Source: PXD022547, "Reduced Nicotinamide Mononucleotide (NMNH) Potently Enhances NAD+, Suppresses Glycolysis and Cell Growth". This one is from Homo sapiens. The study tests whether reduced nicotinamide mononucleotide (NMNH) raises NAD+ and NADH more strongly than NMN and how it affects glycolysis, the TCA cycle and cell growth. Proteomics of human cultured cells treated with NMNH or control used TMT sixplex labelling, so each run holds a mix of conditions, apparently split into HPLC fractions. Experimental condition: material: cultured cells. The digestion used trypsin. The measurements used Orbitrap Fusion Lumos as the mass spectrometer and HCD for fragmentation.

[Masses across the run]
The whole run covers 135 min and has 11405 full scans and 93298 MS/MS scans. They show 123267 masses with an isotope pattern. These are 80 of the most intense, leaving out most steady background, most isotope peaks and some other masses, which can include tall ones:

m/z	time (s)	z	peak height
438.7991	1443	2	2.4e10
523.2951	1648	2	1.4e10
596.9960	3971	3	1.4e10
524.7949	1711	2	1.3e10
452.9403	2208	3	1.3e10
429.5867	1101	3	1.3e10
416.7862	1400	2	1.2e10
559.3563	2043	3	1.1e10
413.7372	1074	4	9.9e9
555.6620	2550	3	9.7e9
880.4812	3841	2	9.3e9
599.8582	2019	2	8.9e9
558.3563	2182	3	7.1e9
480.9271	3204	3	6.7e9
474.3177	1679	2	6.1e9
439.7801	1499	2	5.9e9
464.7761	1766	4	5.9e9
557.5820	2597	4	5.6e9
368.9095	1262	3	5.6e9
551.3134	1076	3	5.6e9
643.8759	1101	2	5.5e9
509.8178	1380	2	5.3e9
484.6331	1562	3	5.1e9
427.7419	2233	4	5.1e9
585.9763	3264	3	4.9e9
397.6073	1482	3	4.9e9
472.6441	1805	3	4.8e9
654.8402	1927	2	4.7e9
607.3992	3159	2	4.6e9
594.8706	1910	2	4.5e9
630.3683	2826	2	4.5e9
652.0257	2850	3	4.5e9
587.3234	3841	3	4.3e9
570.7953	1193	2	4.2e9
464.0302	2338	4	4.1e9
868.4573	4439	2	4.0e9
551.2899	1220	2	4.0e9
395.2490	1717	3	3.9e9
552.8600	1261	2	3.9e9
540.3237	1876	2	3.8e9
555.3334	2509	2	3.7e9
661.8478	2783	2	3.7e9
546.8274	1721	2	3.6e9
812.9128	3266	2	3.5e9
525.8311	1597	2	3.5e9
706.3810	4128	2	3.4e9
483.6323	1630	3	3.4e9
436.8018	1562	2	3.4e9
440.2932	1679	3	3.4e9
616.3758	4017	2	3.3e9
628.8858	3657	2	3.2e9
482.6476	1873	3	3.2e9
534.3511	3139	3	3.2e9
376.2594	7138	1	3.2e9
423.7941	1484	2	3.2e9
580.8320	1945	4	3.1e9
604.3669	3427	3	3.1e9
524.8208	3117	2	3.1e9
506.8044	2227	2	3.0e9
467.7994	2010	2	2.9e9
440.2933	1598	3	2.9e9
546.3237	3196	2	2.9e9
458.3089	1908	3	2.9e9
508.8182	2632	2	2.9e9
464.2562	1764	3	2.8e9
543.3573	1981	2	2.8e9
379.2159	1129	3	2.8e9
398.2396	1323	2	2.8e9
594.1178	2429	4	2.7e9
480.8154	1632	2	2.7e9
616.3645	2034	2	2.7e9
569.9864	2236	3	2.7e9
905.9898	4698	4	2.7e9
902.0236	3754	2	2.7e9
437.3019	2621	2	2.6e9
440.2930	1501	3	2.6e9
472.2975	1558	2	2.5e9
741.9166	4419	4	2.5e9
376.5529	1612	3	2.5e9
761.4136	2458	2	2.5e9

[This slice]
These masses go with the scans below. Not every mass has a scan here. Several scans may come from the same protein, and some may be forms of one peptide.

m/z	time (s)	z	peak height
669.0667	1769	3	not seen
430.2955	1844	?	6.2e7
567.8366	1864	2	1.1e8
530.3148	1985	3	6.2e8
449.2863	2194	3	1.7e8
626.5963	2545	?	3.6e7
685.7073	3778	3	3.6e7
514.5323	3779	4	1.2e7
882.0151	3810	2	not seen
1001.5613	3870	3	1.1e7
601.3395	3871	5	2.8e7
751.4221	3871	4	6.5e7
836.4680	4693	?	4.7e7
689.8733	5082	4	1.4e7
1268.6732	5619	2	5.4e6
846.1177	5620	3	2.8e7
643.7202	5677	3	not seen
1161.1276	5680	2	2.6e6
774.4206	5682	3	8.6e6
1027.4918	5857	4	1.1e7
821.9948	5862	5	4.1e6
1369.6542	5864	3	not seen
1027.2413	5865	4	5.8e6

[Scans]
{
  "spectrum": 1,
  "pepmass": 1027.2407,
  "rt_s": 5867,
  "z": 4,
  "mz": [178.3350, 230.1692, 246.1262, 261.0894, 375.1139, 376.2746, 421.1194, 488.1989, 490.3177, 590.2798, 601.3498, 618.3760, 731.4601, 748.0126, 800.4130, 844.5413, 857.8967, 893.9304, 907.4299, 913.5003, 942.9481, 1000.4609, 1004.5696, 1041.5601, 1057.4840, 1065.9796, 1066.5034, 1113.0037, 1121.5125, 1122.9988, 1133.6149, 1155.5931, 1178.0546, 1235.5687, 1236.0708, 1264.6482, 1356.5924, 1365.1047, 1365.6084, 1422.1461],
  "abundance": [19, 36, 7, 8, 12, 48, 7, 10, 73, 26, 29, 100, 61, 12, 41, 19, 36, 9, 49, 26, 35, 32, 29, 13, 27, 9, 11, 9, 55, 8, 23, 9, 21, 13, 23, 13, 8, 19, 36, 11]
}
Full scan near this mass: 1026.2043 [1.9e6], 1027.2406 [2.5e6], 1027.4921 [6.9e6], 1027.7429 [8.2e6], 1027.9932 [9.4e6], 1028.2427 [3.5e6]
Proposed peptides:
1) [+229.1629]-AC[+57.0215]EPIIQNFC[+57.0215]HDVADNQIDSGDLMEC[+57.0215]LIQNK[+229.1629] - 0.99
Protein: Golgi apparatus protein 1 (GLG1, Q92896)
Ion assignments:
- 230.1692: cleaved tag
- 261.0894: internal ME
- 375.1139: internal DSGD
- 376.2746: y1
- 421.1194: internal MEC[+57.0215]
- 490.3177: y2
- 590.2798: b3
- 601.3498: y3-NH3
- 618.3760: y3
- 731.4601: y4
- 800.4130: b5
- 844.5413: y5
- 857.8967: b12++
- 907.4299: b13++
- 913.5003: b6
- 942.9481: b14++
- 1000.4609: b15++
- 1004.5696: y6
- 1041.5601: b7
- 1057.4840: b16++
- 1113.0037: b17-NH3++
- 1121.5125: b17++
- 1133.6149: y7
- 1155.5931: b8
- 1178.0546: b18++
- 1235.5687: b19++
- 1236.0708: b19++ isotope
- 1264.6482: y8
- 1356.5924: b22-NH3++
- 1365.1047: b22++
- 1365.6084: b22++ isotope

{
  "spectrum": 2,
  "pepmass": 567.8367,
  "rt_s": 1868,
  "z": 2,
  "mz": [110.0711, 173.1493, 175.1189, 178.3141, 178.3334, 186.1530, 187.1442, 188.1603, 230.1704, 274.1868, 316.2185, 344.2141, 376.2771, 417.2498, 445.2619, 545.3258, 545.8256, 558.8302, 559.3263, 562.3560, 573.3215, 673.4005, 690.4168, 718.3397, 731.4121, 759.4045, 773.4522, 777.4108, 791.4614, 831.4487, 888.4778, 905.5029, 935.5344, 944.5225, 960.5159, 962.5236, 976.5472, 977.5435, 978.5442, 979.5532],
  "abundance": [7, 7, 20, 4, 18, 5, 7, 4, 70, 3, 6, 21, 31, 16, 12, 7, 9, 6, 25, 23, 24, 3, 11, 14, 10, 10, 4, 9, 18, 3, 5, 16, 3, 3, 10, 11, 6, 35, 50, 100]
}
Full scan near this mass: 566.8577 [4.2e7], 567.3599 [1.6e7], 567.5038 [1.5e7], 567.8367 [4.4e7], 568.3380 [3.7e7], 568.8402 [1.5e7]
Proposed peptides:
1) [+229.1629]-AGSGAWK[+229.1629] - 0.80
Protein: Probable proton-coupled zinc antiporter SLC30A4 (SLC30A4, O14863), if the peptide is right
Ion assignments:
- 230.1704: cleaved tag
- 376.2771: y1
- 445.2619: b3
- 545.3258: y2-NH3
- 558.8302: precursor-H2O++
- 559.3263: precursor-NH3++
- 562.3560: y2
- 573.3215: b5
- 690.4168: y4
- 759.4045: b6

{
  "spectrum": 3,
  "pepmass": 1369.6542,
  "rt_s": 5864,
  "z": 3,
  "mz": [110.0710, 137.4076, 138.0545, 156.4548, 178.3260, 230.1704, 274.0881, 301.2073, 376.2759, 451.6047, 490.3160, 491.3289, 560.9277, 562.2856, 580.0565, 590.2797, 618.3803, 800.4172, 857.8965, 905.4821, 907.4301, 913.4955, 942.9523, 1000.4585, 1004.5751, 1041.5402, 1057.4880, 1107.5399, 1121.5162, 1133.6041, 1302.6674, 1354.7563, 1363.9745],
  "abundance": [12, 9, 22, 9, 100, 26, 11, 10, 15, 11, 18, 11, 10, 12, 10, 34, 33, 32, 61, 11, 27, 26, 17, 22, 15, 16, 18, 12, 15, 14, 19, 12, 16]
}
Proposed peptides:
1) [+229.1629]-AC[+57.0215]EPIIQNFC[+57.0215]HDVADNQIDSGDLMEC[+57.0215]LIQNK[+229.1629] via the M+1 peak - 0.99
Protein: Golgi apparatus protein 1 (GLG1, Q92896)
Ion assignments:
- 110.0710: H immonium
- 230.1704: cleaved tag
- 301.2073: b1
- 376.2759: y1
- 490.3160: y2
- 562.2856: a3
- 590.2797: b3
- 618.3803: y3
- 800.4172: b5
- 857.8965: b12++
- 907.4301: b13++
- 913.4955: b6
- 942.9523: b14++
- 1000.4585: b15++
- 1004.5751: y6
- 1057.4880: b16++
- 1121.5162: b17++
- 1133.6041: y7
- 1302.6674: b9

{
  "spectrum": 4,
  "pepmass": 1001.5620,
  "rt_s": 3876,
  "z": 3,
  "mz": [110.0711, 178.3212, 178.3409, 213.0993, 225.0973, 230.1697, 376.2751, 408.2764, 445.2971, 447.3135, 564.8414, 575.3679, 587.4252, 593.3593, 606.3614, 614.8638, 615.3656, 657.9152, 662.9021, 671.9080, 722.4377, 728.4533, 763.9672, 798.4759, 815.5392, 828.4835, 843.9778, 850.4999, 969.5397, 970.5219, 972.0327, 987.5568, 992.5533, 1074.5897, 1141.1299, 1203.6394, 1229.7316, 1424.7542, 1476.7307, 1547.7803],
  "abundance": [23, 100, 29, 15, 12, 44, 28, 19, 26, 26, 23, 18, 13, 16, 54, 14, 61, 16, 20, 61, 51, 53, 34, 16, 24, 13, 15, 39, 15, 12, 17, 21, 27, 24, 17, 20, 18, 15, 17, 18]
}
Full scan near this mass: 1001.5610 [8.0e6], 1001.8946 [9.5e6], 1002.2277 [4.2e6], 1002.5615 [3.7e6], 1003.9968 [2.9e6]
Proposed peptides:
1) [+229.1629]-K[+229.1629]IDGQQTIIAC[+57.0215]IESHQFQAK[+229.1629] - 0.99
Protein: F-actin-capping protein subunit alpha-2 (CAPZA2, P47755)
Ion assignments:
- 110.0711: H immonium
- 225.0973: internal SH
- 230.1697: cleaved tag
- 376.2751: y1
- 408.2764: b3++
- 447.3135: y2
- 564.8414: b6++
- 575.3679: y3
- 587.4252: b1
- 606.3614: b7-H2O++
- 615.3656: b7++
- 662.9021: b8-H2O++
- 671.9080: b8++
- 722.4377: y4
- 728.4533: b9++
- 763.9672: b10++
- 815.5392: b3
- 843.9778: b11++
- 850.4999: y5
- 970.5219: y6-NH3
- 987.5568: y6
- 1074.5897: y7
- 1141.1299: b16++
- 1203.6394: y8
- 1229.7316: b7
- 1476.7307: y10
- 1547.7803: y11

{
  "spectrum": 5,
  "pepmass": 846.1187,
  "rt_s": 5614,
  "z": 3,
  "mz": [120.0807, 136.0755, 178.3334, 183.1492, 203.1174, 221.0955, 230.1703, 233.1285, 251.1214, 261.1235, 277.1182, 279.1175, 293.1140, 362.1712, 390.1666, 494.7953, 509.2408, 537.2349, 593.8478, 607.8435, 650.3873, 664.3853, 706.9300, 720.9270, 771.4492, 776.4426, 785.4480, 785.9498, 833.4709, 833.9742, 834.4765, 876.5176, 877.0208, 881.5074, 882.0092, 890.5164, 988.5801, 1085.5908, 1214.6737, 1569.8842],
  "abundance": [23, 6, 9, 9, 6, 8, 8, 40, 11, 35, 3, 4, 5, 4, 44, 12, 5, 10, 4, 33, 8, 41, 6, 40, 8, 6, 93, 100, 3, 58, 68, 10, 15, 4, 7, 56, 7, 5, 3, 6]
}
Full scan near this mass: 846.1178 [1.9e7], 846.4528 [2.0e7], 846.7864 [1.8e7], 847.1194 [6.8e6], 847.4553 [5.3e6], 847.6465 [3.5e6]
Proposed peptides:
1) [+229.1629]-TNGK[+229.1629]EPELLEPIPYEFMA - 0.90
Protein: Large ribosomal subunit protein eL21 (RPL21, P46778)
Ion assignments:
- 120.0807: F immonium
- 136.0755: Y immonium
- 221.0955: y2
- 230.1703: cleaved tag
- 233.1285: internal PY-CO
- 251.1214: internal FM-CO
- 261.1235: internal PY
- 277.1182: internal EF
- 279.1175: internal FM
- 293.1140: internal YE
- 390.1666: internal PYE
- 494.7953: b5++
- 537.2349: internal PYEF
- 607.8435: b7++
- 664.3853: b8++
- 720.9270: b9++
- 776.4426: b10-H2O++
- 785.4480: b10++
- 785.9498: b10++ isotope
- 833.9742: b11++
- 834.4765: b11++ isotope
- 881.5074: b12-H2O++
- 882.0092: b12-NH3++
- 890.5164: b12++
- 988.5801: b5
- 1214.6737: b7
- 1569.8842: b10

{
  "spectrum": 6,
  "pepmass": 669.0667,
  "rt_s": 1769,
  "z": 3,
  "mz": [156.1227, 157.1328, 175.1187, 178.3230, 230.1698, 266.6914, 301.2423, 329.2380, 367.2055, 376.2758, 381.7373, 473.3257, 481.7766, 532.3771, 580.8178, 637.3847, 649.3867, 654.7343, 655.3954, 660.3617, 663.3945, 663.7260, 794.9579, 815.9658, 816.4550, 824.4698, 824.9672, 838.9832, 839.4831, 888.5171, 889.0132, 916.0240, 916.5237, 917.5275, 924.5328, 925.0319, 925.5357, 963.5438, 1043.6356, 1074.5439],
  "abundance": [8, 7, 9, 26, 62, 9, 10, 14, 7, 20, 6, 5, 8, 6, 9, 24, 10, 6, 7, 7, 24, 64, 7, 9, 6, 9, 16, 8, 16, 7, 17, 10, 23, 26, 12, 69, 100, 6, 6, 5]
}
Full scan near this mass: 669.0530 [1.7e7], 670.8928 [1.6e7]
Proposed peptides:
1) [+229.1629]-VVEK[+229.1629]EAETERK[+229.1629] - 0.99
Protein: Erlin-1 (ERLIN1, O75477) (or a close relative)
Ion assignments:
- 230.1698: cleaved tag
- 266.6914: y2++
- 301.2423: a1
- 329.2380: b1
- 376.2758: y1
- 381.7373: y4++
- 481.7766: y6++
- 532.3771: y2
- 663.3945: precursor-NH3+++
- 838.9832: y10++
- 839.4831: y10++ isotope

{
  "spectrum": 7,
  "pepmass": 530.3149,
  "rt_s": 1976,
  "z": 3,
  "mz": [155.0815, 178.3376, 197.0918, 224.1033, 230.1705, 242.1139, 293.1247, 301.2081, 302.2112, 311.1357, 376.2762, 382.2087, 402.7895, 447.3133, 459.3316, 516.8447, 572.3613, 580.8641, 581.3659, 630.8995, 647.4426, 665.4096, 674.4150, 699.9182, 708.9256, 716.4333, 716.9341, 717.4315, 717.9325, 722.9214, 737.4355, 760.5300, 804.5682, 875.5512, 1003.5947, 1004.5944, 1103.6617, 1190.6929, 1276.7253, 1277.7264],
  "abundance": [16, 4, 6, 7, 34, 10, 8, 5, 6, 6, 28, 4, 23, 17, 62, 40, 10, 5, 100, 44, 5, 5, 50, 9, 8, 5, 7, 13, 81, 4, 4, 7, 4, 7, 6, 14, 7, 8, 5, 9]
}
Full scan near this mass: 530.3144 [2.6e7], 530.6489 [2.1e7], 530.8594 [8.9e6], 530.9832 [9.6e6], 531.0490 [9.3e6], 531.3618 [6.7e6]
Proposed peptides: no peptide assigned

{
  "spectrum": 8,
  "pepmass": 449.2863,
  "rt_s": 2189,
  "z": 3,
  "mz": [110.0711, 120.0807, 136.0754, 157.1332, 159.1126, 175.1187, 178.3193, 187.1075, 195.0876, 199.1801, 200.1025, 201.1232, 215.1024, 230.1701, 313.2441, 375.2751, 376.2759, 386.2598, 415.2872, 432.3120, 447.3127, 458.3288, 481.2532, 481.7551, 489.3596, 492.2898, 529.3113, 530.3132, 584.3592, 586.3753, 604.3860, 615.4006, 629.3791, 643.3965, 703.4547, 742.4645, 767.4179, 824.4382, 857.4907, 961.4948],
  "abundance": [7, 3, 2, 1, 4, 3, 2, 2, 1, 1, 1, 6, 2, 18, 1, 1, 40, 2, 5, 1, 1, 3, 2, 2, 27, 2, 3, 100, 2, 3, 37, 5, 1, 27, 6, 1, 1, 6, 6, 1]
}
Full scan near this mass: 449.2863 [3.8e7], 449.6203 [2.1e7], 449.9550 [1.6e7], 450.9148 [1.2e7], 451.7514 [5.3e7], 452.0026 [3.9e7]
Proposed peptides:
1) K[+229.1629]GDIVDIK[+229.1629] - 0.90
Protein: Large ribosomal subunit protein eL21 (RPL21, P46778)
Ion assignments:
- 187.1075: internal VD-CO
- 215.1024: internal VD
- 230.1701: cleaved tag
- 376.2759: y1
- 415.2872: b2
- 489.3596: y2
- 530.3132: b3
- 586.3753: y3-H2O
- 604.3860: y3
- 615.4006: a4
- 643.3965: b4
- 703.4547: y4
- 742.4645: b5
- 857.4907: b6

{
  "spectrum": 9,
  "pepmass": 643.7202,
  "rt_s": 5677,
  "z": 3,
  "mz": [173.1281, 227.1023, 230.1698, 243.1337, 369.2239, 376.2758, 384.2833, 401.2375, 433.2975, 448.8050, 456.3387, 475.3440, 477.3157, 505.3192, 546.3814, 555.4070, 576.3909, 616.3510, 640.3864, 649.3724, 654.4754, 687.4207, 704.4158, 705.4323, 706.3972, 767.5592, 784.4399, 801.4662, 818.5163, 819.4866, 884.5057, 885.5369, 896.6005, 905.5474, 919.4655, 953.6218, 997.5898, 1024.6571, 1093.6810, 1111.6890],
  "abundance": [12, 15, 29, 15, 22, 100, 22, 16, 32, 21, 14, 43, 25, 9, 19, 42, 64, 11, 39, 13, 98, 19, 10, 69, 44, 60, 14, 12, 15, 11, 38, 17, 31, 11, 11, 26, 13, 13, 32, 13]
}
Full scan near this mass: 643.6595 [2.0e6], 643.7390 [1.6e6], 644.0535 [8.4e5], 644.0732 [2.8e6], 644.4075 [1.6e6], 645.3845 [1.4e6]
Proposed peptides:
1) [+229.1629]-EAPLPFILLGGSEK[+229.1629] - 0.99
Protein: Rap guanine nucleotide exchange factor 2 (RAPGEF2, Q9Y4G8)
Ion assignments:
- 230.1698: cleaved tag
- 376.2758: y1
- 401.2375: y6-H2O++
- 505.3192: y2
- 640.3864: b4
- 649.3724: y4
- 706.3972: y5
- 801.4662: y6-H2O
- 819.4866: y6
- 884.5057: b6
- 997.5898: b7
Likely also present: [+229.1629]-LIVVLEGASLETVK[+229.1629], charge 3, m/z 643.74; its peaks: b2 456.3387, y2 475.3440, b3 555.4070, y3 576.3909, b4 654.4754, y4 705.4323, b5 767.5592, y5 818.5163, b6 896.6005, y6 905.5474, b7 953.6218, b8 1024.6571, b9 1111.6890

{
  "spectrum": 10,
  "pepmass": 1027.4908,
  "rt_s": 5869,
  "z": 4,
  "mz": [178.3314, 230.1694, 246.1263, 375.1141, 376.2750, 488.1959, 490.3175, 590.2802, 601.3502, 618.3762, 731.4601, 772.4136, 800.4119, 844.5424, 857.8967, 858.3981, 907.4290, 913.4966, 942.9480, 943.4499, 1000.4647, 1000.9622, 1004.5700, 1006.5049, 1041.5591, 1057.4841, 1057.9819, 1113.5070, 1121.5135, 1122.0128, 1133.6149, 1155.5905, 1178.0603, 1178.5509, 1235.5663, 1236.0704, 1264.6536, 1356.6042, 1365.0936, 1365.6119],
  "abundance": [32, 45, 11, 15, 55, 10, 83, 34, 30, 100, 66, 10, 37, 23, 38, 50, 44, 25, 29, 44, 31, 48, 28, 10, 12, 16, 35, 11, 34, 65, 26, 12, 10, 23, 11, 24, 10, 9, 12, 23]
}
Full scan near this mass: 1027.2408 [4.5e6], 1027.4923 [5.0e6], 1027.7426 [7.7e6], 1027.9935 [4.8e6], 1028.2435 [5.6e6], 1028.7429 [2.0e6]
Proposed peptides:
1) [+229.1629]-AC[+57.0215]EPIIQNFC[+57.0215]HDVADNQIDSGDLMEC[+57.0215]LIQNK[+229.1629] via the M+1 peak - 0.85
Protein: Golgi apparatus protein 1 (GLG1, Q92896)
Ion assignments:
- 230.1694: cleaved tag
- 375.1141: internal DSGD
- 376.2750: y1
- 490.3175: y2
- 590.2802: b3
- 601.3502: y3-NH3
- 618.3762: y3
- 731.4601: y4
- 800.4119: b5
- 844.5424: y5
- 857.8967: b12++
- 858.3981: b12++ isotope
- 907.4290: b13++
- 913.4966: b6
- 942.9480: b14++
- 943.4499: b14++ isotope
- 1000.4647: b15++
- 1000.9622: b15++ isotope
- 1004.5700: y6
- 1041.5591: b7
- 1057.4841: b16++
- 1057.9819: b16++ isotope
- 1121.5135: b17++
- 1122.0128: b17++ isotope
- 1133.6149: y7
- 1155.5905: b8
- 1178.0603: b18++
- 1235.5663: b19++
- 1236.0704: b19++ isotope
- 1264.6536: y8
- 1356.6042: b22-NH3++
- 1365.0936: b22++

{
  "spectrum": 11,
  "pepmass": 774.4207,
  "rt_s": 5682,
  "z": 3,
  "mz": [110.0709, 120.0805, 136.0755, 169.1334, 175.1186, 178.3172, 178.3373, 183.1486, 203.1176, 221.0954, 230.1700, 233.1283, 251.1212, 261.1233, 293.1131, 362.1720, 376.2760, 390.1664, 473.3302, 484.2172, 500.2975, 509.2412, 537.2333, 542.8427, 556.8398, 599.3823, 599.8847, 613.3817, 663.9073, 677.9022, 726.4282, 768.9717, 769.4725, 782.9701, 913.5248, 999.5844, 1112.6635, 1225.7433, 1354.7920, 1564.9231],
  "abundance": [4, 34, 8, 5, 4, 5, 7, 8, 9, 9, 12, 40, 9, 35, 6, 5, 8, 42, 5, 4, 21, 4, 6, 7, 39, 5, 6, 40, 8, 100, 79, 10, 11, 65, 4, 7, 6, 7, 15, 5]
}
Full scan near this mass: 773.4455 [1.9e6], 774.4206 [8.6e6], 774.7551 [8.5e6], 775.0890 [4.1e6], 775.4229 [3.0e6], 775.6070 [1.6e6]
Against scan 5, the neutral mass is about 215.09 Da lighter. Shared peaks include that scan's y2. Shifted by that mass, divided by the ion's charge: scan 5's b7 to 999.5844 (b5 here), b7++ to 500.2975 (b5++ here), b8++ to 556.8398 (b6++ here), b9++ to 613.3817 (b7++ here), b10 to 1354.7920 (b8 here).
Proposed peptides:
1) [+229.1629]-GK[+229.1629]EPELLEPIPYEFMA - 0.90
Protein: Large ribosomal subunit protein eL21 (RPL21, P46778)
Ion assignments:
- 120.0805: F immonium
- 136.0755: Y immonium
- 221.0954: y2
- 230.1700: cleaved tag
- 233.1283: internal PY-CO
- 261.1233: internal PY
- 293.1131: internal YE
- 390.1664: internal PYE
- 500.2975: b5++
- 537.2333: internal PYEF
- 556.8398: b6++
- 613.3817: b7++
- 677.9022: b8++
- 726.4282: b9++
- 782.9701: b10++
- 999.5844: b5
- 1112.6635: b6
- 1225.7433: b7
- 1354.7920: b8
- 1564.9231: b10

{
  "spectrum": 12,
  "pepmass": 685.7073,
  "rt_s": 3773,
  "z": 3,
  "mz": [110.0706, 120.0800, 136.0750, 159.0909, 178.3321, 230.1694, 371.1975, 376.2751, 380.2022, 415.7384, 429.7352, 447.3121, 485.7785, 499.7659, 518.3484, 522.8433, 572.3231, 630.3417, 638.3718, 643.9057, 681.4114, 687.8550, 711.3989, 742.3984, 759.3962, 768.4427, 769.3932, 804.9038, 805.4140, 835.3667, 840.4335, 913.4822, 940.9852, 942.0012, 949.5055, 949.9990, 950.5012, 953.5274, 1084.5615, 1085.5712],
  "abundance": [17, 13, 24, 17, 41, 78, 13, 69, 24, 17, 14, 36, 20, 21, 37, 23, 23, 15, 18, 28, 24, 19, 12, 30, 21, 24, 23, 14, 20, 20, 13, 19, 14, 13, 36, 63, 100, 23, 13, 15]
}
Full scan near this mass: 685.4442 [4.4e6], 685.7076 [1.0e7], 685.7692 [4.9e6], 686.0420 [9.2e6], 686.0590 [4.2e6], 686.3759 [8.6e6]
Proposed peptides:
1) [+229.1629]-LNDRIEMWSYAAK[+229.1629] - 0.99
Protein: Golgi apparatus protein 1 (GLG1, Q92896)
Ion assignments:
- 136.0750: Y immonium
- 159.0909: W immonium
- 230.1694: cleaved tag
- 376.2751: y1
- 447.3121: y2
- 485.7785: b6++
- 518.3484: y3
- 572.3231: b3
- 681.4114: y4
- 687.8550: b9++
- 711.3989: b4-NH3
- 742.3984: y10++
- 768.4427: y5
- 769.3932: b10++
- 804.9038: b11++
- 953.5274: b6-NH3
- 1084.5615: b7-NH3
- 1085.5712: y7

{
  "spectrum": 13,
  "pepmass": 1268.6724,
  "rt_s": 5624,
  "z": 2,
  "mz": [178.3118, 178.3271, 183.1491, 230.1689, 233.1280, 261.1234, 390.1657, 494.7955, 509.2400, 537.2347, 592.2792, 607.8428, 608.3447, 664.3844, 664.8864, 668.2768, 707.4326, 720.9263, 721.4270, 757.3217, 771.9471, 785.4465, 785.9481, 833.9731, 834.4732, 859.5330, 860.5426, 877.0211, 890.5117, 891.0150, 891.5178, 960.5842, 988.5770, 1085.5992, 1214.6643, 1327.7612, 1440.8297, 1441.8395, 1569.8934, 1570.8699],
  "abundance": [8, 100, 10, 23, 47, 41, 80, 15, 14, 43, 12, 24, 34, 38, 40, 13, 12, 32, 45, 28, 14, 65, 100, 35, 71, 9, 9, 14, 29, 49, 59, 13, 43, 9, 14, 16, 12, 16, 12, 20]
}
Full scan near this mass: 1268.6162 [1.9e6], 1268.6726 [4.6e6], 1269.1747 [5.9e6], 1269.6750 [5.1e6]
The same neutral mass as scan 5, in a different charge state and at about the same time. Shared peaks include that scan's b5, b7, b9++, b10, b10++, b11++ and b12++.
Proposed peptides:
1) [+229.1629]-TNGK[+229.1629]EPELLEPIPYEFMA - 0.90
Protein: Large ribosomal subunit protein eL21 (RPL21, P46778)
Ion assignments:
- 230.1689: cleaved tag
- 390.1657: internal PYE
- 537.2347: internal PYEF
- 668.2768: internal PYEFM
- 720.9263: b9++
- 721.4270: b9++ isotope
- 757.3217: y6
- 785.4465: b10++
- 785.9481: b10++ isotope
- 833.9731: b11++
- 834.4732: b11++ isotope
- 859.5330: b4
- 860.5426: b4 isotope
- 890.5117: b12++
- 891.0150: b12++ isotope
- 891.5178: b12++ 2nd isotope
- 960.5842: a5
- 988.5770: b5
- 1214.6643: b7
- 1327.7612: b8
- 1440.8297: b9
- 1441.8395: b9 isotope
- 1569.8934: b10

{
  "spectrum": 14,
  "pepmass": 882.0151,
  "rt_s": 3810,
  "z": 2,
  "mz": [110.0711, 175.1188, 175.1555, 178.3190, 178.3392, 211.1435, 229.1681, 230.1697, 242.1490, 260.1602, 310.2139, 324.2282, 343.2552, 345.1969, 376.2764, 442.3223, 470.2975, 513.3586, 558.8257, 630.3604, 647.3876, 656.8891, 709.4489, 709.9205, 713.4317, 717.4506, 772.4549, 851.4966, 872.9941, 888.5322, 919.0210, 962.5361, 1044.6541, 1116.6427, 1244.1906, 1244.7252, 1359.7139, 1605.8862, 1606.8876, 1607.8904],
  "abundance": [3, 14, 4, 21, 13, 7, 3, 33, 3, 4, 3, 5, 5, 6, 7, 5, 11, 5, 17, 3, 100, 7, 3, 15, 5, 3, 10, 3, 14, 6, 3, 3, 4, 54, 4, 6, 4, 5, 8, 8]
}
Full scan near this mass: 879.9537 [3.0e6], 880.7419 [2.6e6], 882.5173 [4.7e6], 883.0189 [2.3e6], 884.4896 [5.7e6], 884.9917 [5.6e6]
Proposed peptides:
1) [+229.1629]-DWK[+229.1629]LDPVLYR - 0.98
Protein: Golgi apparatus protein 1 (GLG1, Q92896)
Ion assignments:
- 175.1188: y1
- 230.1697: cleaved tag
- 310.2139: internal PVL
- 345.1969: b1
- 558.8257: b5++
- 630.3604: y5-NH3
- 647.3876: y5
- 656.8891: b7++
- 709.9205: y9++
- 713.4317: b8++
- 772.4549: internal WK[+229.1629]LD
- 888.5322: b3
- 1116.6427: b5

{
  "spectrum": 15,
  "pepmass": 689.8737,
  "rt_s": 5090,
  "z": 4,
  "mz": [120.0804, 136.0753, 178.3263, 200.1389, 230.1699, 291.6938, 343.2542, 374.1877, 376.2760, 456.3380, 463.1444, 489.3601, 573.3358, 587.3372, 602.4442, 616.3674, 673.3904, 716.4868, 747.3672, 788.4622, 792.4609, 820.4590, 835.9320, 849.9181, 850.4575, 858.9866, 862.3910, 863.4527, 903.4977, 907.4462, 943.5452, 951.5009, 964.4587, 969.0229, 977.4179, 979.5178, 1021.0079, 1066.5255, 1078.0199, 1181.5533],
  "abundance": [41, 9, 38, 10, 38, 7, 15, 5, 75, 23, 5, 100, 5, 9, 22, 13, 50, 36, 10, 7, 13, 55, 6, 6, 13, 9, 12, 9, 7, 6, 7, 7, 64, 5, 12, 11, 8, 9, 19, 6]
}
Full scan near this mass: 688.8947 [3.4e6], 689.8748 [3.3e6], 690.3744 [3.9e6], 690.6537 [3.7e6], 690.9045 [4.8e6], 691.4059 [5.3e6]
Proposed peptides:
1) [+229.1629]-LIC[+57.0215]GFMDDC[+57.0215]K[+229.1629]NDINILK[+229.1629] - 0.99
Protein: Golgi apparatus protein 1 (GLG1, Q92896)
Ion assignments:
- 120.0804: F immonium
- 230.1699: cleaved tag
- 343.2542: b1
- 376.2760: y1
- 456.3380: b2
- 489.3601: y2
- 587.3372: internal K[+229.1629]ND
- 602.4442: y3
- 616.3674: b3
- 673.3904: b4
- 716.4868: y4
- 747.3672: internal DC[+57.0215]K[+229.1629]N
- 788.4622: y9++
- 792.4609: a5
- 820.4590: b5
- 849.9181: b10++
- 903.4977: y11++
- 951.5009: b6
- 964.4587: b12++
- 969.0229: y12++
- 1021.0079: b13++
- 1066.5255: b7
- 1078.0199: b14++
- 1181.5533: b8

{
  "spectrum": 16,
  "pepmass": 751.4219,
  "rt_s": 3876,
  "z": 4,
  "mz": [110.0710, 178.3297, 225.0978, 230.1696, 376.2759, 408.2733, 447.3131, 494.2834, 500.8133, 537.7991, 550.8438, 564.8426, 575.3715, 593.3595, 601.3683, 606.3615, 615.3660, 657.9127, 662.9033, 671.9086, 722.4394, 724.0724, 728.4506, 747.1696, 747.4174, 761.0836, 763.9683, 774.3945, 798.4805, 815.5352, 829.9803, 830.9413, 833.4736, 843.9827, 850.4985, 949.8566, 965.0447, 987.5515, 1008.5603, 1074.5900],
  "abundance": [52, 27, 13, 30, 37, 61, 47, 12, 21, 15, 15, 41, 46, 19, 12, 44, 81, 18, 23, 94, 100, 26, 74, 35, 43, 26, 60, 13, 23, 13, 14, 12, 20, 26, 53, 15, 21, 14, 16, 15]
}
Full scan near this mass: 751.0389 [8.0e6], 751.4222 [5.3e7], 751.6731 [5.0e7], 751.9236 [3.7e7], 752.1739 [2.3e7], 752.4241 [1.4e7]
Same neutral mass as scan 4, in a different charge state and at about the same time. Shared peaks include that scan's b11++, y1, y2, y3, y4, y5, y6 and y7.
Proposed peptides:
1) [+229.1629]-K[+229.1629]IDGQQTIIAC[+57.0215]IESHQFQAK[+229.1629] - 0.99
Protein: F-actin-capping protein subunit alpha-2 (CAPZA2, P47755)
Ion assignments:
- 110.0710: H immonium
- 225.0978: internal SH
- 230.1696: cleaved tag
- 376.2759: y1
- 408.2733: b3++
- 447.3131: y2
- 494.2834: y6++
- 500.8133: b5++
- 537.7991: y7++
- 564.8426: b6++
- 575.3715: y3
- 606.3615: b7-H2O++
- 615.3660: b7++
- 662.9033: b8-H2O++
- 671.9086: b8++
- 722.4394: y4
- 728.4506: b9++
- 747.1696: precursor-NH3++++
- 747.4174: precursor-NH3++++ isotope
- 761.0836: b16+++
- 763.9683: b10++
- 774.3945: y11++
- 815.5352: b3
- 830.9413: y12++
- 833.4736: y5-NH3
- 843.9827: b11++
- 850.4985: y5
- 965.0447: b13++
- 987.5515: y6
- 1008.5603: b14++
- 1074.5900: y7

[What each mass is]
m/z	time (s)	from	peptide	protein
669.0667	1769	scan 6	[+229.1629]-VVEK[+229.1629]EAETERK[+229.1629]	ERLIN1 (or a close relative)
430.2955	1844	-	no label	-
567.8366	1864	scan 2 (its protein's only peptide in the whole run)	[+229.1629]-AGSGAWK[+229.1629] (uncertain)	SLC30A4, if the peptide is right (rests on one peptide)
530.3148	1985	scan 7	no label	-
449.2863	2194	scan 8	K[+229.1629]GDIVDIK[+229.1629]	RPL21
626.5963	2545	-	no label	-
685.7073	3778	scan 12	[+229.1629]-LNDRIEMWSYAAK[+229.1629]	GLG1
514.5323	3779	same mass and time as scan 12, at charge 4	[+229.1629]-LNDRIEMWSYAAK[+229.1629]	GLG1
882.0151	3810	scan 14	[+229.1629]-DWK[+229.1629]LDPVLYR	GLG1
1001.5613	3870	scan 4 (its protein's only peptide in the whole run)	[+229.1629]-K[+229.1629]IDGQQTIIAC[+57.0215]IESHQFQAK[+229.1629]	CAPZA2 (rests on one peptide)
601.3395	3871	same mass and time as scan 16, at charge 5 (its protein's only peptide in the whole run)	[+229.1629]-K[+229.1629]IDGQQTIIAC[+57.0215]IESHQFQAK[+229.1629]	CAPZA2 (rests on one peptide)
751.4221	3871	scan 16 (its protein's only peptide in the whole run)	[+229.1629]-K[+229.1629]IDGQQTIIAC[+57.0215]IESHQFQAK[+229.1629]	CAPZA2 (rests on one peptide)
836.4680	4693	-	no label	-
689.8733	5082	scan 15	[+229.1629]-LIC[+57.0215]GFMDDC[+57.0215]K[+229.1629]NDINILK[+229.1629]	GLG1
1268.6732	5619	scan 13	[+229.1629]-TNGK[+229.1629]EPELLEPIPYEFMA	RPL21
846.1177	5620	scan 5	[+229.1629]-TNGK[+229.1629]EPELLEPIPYEFMA	RPL21
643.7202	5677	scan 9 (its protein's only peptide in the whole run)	[+229.1629]-EAPLPFILLGGSEK[+229.1629]	RAPGEF2 (rests on one peptide)
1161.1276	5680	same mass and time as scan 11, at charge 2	[+229.1629]-GK[+229.1629]EPELLEPIPYEFMA	RPL21
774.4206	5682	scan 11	[+229.1629]-GK[+229.1629]EPELLEPIPYEFMA	RPL21
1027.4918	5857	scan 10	[+229.1629]-AC[+57.0215]EPIIQNFC[+57.0215]HDVADNQIDSGDLMEC[+57.0215]LIQNK[+229.1629] via the M+1 peak	GLG1
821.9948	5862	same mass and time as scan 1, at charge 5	[+229.1629]-AC[+57.0215]EPIIQNFC[+57.0215]HDVADNQIDSGDLMEC[+57.0215]LIQNK[+229.1629]	GLG1
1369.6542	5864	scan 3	[+229.1629]-AC[+57.0215]EPIIQNFC[+57.0215]HDVADNQIDSGDLMEC[+57.0215]LIQNK[+229.1629] via the M+1 peak	GLG1
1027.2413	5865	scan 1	[+229.1629]-AC[+57.0215]EPIIQNFC[+57.0215]HDVADNQIDSGDLMEC[+57.0215]LIQNK[+229.1629]	GLG1

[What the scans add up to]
- Scans 1, 3, 10, 12, 14 and 15: 4 peptides of Golgi apparatus protein 1 (GLG1, Q92896). These scans cover residues 233-249, 556-565, 695-725 and 1112-1124 of its 1179 residues.
- Scans 5, 8, 11 and 13: 3 peptides of Large ribosomal subunit protein eL21 (RPL21, P46778). These scans cover residues 36-43 and 143-160 of its 160 residues.